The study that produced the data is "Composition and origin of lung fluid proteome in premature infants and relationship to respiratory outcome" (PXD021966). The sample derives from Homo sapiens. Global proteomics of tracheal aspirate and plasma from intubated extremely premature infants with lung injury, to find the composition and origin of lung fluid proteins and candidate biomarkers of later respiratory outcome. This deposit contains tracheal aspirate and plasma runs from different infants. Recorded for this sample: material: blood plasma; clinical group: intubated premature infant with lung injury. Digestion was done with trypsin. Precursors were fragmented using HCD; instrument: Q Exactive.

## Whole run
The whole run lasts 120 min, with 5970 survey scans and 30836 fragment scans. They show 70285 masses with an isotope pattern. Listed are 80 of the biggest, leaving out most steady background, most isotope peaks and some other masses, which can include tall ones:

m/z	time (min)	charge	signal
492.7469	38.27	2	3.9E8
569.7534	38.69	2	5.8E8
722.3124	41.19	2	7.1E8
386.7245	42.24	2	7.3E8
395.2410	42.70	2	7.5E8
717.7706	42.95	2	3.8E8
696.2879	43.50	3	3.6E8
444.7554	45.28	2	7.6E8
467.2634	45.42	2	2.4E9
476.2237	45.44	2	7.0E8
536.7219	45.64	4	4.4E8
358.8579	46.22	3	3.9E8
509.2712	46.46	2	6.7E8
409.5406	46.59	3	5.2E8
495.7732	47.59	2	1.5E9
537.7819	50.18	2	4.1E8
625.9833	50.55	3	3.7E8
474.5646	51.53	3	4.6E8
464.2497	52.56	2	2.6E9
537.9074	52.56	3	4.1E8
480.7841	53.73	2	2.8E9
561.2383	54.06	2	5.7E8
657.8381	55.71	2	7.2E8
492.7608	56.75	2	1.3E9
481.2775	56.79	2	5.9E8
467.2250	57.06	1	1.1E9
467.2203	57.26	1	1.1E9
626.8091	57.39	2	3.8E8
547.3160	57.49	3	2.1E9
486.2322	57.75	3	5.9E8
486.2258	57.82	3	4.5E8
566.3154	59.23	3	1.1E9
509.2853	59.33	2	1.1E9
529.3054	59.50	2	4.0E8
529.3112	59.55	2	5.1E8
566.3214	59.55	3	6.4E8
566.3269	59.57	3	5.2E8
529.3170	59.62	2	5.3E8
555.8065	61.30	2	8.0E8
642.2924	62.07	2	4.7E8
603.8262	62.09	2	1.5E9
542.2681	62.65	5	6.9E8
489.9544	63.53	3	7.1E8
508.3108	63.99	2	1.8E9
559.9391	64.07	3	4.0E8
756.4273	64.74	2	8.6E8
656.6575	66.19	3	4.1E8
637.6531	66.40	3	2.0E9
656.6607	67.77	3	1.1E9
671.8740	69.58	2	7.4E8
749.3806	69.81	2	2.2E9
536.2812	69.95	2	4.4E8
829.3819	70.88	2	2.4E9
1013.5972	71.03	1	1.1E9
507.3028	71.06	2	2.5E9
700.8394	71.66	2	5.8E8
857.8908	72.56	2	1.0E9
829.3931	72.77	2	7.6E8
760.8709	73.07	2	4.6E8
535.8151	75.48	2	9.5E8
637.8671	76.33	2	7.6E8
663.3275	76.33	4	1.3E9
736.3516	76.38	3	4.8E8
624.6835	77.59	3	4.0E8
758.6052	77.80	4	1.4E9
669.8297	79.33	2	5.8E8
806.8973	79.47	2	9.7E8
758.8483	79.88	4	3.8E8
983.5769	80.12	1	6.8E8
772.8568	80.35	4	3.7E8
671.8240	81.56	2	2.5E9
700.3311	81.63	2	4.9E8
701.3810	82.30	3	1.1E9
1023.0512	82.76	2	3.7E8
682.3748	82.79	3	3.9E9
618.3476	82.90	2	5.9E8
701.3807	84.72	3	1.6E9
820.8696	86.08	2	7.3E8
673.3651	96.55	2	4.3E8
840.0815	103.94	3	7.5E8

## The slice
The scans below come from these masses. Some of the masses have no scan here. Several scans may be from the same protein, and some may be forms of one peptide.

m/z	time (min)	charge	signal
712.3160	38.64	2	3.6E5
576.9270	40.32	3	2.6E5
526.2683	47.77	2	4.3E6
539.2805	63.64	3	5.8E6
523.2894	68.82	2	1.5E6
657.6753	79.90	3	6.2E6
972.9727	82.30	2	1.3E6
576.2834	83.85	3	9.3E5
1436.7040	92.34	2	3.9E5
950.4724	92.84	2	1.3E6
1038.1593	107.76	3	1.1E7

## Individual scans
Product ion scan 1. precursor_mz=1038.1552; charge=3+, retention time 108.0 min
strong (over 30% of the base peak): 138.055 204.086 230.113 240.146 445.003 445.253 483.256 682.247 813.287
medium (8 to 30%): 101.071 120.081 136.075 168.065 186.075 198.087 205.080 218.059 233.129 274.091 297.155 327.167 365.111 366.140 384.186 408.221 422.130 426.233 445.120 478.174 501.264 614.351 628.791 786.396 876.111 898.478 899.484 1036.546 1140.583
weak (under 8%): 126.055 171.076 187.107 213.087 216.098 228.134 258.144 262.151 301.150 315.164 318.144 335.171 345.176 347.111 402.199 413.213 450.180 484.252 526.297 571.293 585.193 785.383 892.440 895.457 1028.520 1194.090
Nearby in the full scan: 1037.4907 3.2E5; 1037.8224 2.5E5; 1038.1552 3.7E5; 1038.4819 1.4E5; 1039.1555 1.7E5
Matched peaks: 315.16 is b3, 402.20 is b4, 258.14 is y2-18, 297.16 is b3-18, 384.19 is b4-18
Candidate: TVNSLN[Deamidated]VSAISIPEHDEADEISDENREK
Confidence: speculative
Alternative assignments: TVNSLNVSAISIPEHDEADEISDEN[Deamidated]REK [speculative]

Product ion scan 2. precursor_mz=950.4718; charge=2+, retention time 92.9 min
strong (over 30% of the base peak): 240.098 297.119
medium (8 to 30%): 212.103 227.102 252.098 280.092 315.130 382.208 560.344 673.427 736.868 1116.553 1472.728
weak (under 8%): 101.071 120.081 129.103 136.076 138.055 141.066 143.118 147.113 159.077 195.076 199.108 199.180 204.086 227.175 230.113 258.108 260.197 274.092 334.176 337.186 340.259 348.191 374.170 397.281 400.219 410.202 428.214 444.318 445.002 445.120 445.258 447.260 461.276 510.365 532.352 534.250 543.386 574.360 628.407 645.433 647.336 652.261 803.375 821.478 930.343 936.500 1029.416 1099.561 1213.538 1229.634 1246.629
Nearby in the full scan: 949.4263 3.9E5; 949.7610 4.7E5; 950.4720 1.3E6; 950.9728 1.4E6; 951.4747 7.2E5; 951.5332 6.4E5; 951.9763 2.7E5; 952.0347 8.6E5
Matched peaks: 147.11 is y1, 260.20 is y2, 444.32 is y4, 543.39 is y5, 821.48 is y7, 936.50 is y8, 1099.56 is y9, 1246.63 is y10, 1472.73 is y12, 736.87 is y12^2+, 258.11 is b2, 315.13 is b3, 428.21 is b4, 129.10 is y1-18, 240.10 is b2-18, 297.12 is b3-18, 410.20 is b4-18, 159.08 is a1, 230.11 is a2, 400.22 is a4, 199.11 is PE-28 internal, 199.18 is LI-28 internal, 227.10 is PE internal, 227.18 is LI internal, 374.17 is PEF internal, 397.28 is VALI internal, 652.26 is PEFYD internal, 120.08 is Imm-F, 136.08 is Imm-Y
Candidate: E[Carbamidomethyl]AGIPEFYDYDVALIK
Confidence: tentative
Alternative assignments: [Carbamidomethyl]-EAGIPEFYDYDVALIK [speculative]
The site of the modification is ambiguous.

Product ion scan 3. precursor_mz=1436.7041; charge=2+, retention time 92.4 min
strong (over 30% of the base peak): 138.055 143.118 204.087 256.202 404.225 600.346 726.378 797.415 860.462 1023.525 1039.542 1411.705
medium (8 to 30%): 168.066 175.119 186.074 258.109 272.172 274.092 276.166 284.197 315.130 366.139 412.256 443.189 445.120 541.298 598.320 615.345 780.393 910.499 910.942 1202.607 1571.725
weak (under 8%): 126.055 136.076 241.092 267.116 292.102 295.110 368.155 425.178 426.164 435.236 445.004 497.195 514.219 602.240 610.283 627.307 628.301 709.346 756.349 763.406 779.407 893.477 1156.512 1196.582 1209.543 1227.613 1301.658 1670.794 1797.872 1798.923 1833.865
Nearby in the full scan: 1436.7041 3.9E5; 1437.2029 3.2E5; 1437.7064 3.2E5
Matched peaks: 175.12 is y1, 276.17 is y2, 404.23 is y3, 600.35 is y5, 763.41 is y6, 860.46 is y7, 1023.53 is y8, 1227.61 is y10, 1411.71 is y12, 1571.73 is y13, 1670.79 is y14, 1833.87 is y15, 284.20 is b2, 412.26 is b3, 541.30 is b4, 598.32 is b5, 726.38 is b6, 797.42 is b7, 910.50 is b8, 1039.54 is b9, 1202.61 is b10, 709.35 is b6-17, 779.41 is b7-18, 780.39 is b7-17, 893.48 is b8-17, 143.12 is a1, 256.20 is a2, 258.11 is QE internal, 315.13 is QEG internal, 443.19 is QEGQ internal, 136.08 is Imm-Y
Candidate: [Carbamidomethyl]-LLQEGQALEYVC[Carbamidomethyl]PSGFYPYPVQTR
Confidence: fair

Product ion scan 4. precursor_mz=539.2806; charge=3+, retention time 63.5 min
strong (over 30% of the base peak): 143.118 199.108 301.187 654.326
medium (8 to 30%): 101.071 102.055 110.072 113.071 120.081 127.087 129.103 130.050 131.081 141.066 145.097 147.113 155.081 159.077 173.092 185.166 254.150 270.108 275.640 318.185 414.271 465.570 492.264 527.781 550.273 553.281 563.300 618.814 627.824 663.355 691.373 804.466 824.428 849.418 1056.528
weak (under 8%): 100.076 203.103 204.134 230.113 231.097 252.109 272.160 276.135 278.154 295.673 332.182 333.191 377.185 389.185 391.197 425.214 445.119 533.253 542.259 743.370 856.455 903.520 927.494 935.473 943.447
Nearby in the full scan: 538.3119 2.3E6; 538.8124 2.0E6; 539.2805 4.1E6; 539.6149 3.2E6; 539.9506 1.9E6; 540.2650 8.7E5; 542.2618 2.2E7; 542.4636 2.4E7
Matched peaks: 147.11 is y1, 278.15 is y2, 553.28 is y4, 654.33 is y5, 824.43 is y7, 550.27 is b4, 275.64 is b4^2+, 663.36 is b5, 332.18 is b5^2+, 849.42 is b7, 425.21 is b7^2+, 129.10 is y1-18, 389.19 is y3-17, 935.47 is y8-18, 743.37 is y12-17^2+, 533.25 is b4-17, 254.15 is GLT-18 internal, 272.16 is GLT internal, 377.19 is TFQ internal, 101.07 is Imm-Q, 102.06 is Imm-E, 110.07 is Imm-H, 120.08 is Imm-F
Candidate: LNH[Carbamidomethyl]QLEGLTFQMK
Confidence: speculative
Alternative assignments: [Carbamidomethyl]-LNHQLEGLTFQMK [speculative]
The site of the modification is ambiguous.

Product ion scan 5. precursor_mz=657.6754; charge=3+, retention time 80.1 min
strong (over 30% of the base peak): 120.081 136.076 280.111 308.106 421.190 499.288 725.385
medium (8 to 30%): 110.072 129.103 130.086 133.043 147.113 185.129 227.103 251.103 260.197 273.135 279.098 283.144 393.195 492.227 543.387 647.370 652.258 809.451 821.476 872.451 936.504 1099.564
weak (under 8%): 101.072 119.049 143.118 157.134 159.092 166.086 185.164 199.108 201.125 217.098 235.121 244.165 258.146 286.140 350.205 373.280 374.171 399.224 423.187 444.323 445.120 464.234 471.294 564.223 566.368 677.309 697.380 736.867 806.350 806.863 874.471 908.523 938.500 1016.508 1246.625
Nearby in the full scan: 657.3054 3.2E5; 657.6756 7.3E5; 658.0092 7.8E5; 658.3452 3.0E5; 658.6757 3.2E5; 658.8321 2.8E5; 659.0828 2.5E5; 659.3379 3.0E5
Matched peaks: 147.11 is y1, 260.20 is y2, 373.28 is y3, 444.32 is y4, 543.39 is y5, 821.48 is y7, 936.50 is y8, 1099.56 is y9, 1246.63 is y10, 736.87 is y12^2+, 258.15 is b2, 499.29 is b5, 725.39 is b7, 872.45 is b8, 129.10 is y1-18, 130.09 is y1-17, 471.29 is a5, 157.13 is AL-28 internal, 185.13 is AL internal, 199.11 is PE-28 internal, 227.10 is PE internal, 251.10 is YD-28 internal, 279.10 is YD internal, 286.14 is DVA internal, 374.17 is PEF internal, 399.22 is DVAL internal, 652.26 is PEFYD internal, 120.08 is Imm-F, 136.08 is Imm-Y
Candidate: KEAGIPEFYDYDVALIK
Confidence: firm

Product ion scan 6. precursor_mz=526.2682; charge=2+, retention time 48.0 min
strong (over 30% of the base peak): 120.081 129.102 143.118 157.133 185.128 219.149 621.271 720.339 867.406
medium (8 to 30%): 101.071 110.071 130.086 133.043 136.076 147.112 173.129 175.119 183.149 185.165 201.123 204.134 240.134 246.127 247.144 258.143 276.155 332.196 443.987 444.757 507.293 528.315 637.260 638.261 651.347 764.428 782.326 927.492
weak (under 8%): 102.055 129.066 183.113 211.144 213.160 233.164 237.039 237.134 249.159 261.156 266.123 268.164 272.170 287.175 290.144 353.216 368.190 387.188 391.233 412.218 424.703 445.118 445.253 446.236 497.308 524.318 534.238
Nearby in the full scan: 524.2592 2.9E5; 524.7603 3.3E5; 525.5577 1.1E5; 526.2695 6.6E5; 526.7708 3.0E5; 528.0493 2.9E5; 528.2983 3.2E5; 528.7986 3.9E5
Matched peaks: 147.11 is y1, 276.16 is y2, 534.24 is y4, 621.27 is y5, 720.34 is y6, 867.41 is y7, 185.13 is b2, 332.20 is b3, 129.10 is y1-18, 130.09 is y1-17, 258.14 is y2-18, 387.19 is y3-18, 157.13 is a2, 219.15 is FV-28 internal, 247.14 is FV internal, 102.06 is Imm-E, 120.08 is Imm-F
Candidate: ALFVSEEEK
Confidence: firm

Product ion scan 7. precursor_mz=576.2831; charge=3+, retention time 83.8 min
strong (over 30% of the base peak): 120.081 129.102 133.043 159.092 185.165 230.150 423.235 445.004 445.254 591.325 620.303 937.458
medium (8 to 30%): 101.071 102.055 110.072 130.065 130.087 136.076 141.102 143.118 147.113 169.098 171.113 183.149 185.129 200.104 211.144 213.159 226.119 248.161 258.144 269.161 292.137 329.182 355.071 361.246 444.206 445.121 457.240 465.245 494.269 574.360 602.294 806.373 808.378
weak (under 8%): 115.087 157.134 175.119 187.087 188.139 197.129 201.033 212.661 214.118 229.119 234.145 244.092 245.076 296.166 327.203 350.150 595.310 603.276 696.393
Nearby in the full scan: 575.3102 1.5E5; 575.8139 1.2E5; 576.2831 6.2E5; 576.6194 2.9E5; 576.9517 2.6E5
Matched peaks: 269.16 is y2, 423.24 is y4, 494.27 is y5, 591.33 is y6, 296.17 is y6^2+, 808.38 is y8, 258.14 is b2, 329.18 is b3, 457.24 is b4, 620.30 is b5, 806.37 is b6, 602.29 is b5-18, 603.28 is b5-17, 230.15 is a2, 226.12 is APG internal, 101.07 is Imm-Q, 110.07 is Imm-H, 133.04 is Imm-C(cam), 136.08 is Imm-Y, 159.09 is Imm-W
Candidate: [Carbamidomethyl]-SIAQYWLGC[Carbamidomethyl]PAPGHL
Confidence: fair

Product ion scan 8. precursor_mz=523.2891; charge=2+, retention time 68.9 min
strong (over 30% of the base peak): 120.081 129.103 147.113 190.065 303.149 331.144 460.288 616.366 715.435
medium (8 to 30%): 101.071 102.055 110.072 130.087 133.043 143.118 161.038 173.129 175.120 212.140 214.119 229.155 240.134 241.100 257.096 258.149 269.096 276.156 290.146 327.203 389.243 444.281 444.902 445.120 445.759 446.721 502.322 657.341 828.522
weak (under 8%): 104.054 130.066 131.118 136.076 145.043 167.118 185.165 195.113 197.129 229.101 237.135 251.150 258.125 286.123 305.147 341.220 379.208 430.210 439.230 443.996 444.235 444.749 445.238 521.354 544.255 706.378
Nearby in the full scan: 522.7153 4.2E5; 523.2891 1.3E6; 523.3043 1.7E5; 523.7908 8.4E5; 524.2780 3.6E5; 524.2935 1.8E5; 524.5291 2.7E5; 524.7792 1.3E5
Matched peaks: 147.11 is y1, 276.16 is y2, 389.24 is y3, 502.32 is y4, 616.37 is y5, 715.44 is y6, 828.52 is y7, 331.14 is b2, 430.21 is b3, 544.26 is b4, 657.34 is b5, 129.10 is y1-18, 130.09 is y1-17, 258.15 is y2-18, 190.07 is a1, 303.15 is a2, 214.12 is VN internal, 327.20 is LVN internal, 341.22 is NLI internal, 102.06 is Imm-E, 133.04 is Imm-C(cam)
Candidate: [Carbamidomethyl]-C[Carbamidomethyl]LVNLIEK
Confidence: fair

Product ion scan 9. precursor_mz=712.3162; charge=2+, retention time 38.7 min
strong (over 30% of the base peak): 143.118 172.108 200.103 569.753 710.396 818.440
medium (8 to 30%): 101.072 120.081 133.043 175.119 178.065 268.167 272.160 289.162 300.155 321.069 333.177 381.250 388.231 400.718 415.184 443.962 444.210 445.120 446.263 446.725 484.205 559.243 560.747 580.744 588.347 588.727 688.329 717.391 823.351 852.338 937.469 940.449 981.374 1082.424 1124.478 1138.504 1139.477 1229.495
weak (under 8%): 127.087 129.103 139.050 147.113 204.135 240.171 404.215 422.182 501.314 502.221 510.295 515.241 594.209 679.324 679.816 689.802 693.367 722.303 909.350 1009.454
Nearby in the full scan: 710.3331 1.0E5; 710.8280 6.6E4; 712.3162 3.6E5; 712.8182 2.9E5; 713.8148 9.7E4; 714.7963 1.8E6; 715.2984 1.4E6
Matched peaks: 175.12 is y1, 422.18 is y3, 559.24 is y4, 722.30 is y5, 823.35 is y6, 1009.45 is y8, 1124.48 is y9, 300.16 is b2, 415.18 is b3, 502.22 is b4, 484.21 is b4-18, 143.12 is a1, 272.16 is a2, 133.04 is Imm-C(cam)
Candidate: [Carbamidomethyl]-LEDSVTYHC[Carbamidomethyl]SR
Confidence: tentative
Alternative assignments: LE[Carbamidomethyl]DSVTYHC[Carbamidomethyl]SR [speculative]
The site of the modification is ambiguous.

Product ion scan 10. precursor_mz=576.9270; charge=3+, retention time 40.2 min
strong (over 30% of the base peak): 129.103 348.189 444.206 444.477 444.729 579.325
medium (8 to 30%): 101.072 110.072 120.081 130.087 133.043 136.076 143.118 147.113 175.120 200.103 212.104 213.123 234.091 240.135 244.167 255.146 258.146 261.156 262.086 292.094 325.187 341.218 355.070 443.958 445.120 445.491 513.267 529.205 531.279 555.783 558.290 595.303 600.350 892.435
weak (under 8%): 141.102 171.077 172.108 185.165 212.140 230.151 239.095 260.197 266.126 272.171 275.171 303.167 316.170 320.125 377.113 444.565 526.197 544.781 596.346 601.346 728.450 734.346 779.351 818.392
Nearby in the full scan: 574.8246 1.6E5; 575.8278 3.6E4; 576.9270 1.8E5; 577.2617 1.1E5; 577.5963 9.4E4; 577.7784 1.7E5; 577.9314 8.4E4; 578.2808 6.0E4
Matched peaks: 175.12 is y1, 600.35 is y5, 728.45 is y6, 544.78 is y9^2+, 595.30 is y10^2+, 734.35 is y12^2+, 262.09 is b2, 377.11 is b3, 133.04 is a1, 234.09 is a2, 101.07 is Imm-Q, 136.08 is Imm-Y
Candidate: C[Carbamidomethyl]TDYTAEC[Carbamidomethyl]KPQVTR
Confidence: fair

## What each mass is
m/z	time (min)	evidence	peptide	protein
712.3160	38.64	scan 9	[Carbamidomethyl]-LEDSVTYHC[Carbamidomethyl]SR (uncertain)	CFB, if the peptide is right
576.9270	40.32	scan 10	C[Carbamidomethyl]TDYTAEC[Carbamidomethyl]KPQVTR (uncertain)	VTN, if the peptide is right
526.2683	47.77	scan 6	ALFVSEEEK	CFB
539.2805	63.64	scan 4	LNH[Carbamidomethyl]QLEGLTFQMK (only a guess)	APOA4, if the peptide is right
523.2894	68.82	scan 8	[Carbamidomethyl]-C[Carbamidomethyl]LVNLIEK (uncertain)	CFB, if the peptide is right
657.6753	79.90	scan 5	KEAGIPEFYDYDVALIK	CFB
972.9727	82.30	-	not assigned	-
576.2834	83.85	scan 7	[Carbamidomethyl]-SIAQYWLGC[Carbamidomethyl]PAPGHL (uncertain)	VTN, if the peptide is right
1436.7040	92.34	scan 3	[Carbamidomethyl]-LLQEGQALEYVC[Carbamidomethyl]PSGFYPYPVQTR (uncertain)	CFB, if the peptide is right
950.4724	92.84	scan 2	E[Carbamidomethyl]AGIPEFYDYDVALIK (only a guess)	CFB, if the peptide is right
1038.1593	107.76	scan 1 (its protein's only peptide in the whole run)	TVNSLN[Deamidated]VSAISIPEHDEADEISDENREK (only a guess)	ALCAM, if the peptide is right (rests on one peptide)

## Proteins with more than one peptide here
- Scans 5 and 6: 2 peptides of Complement factor B (CFB, P00751). These scans cover residues 565-581 and 630-638 of its 764 residues. Scans 2, 3, 8 and 9 may belong here too.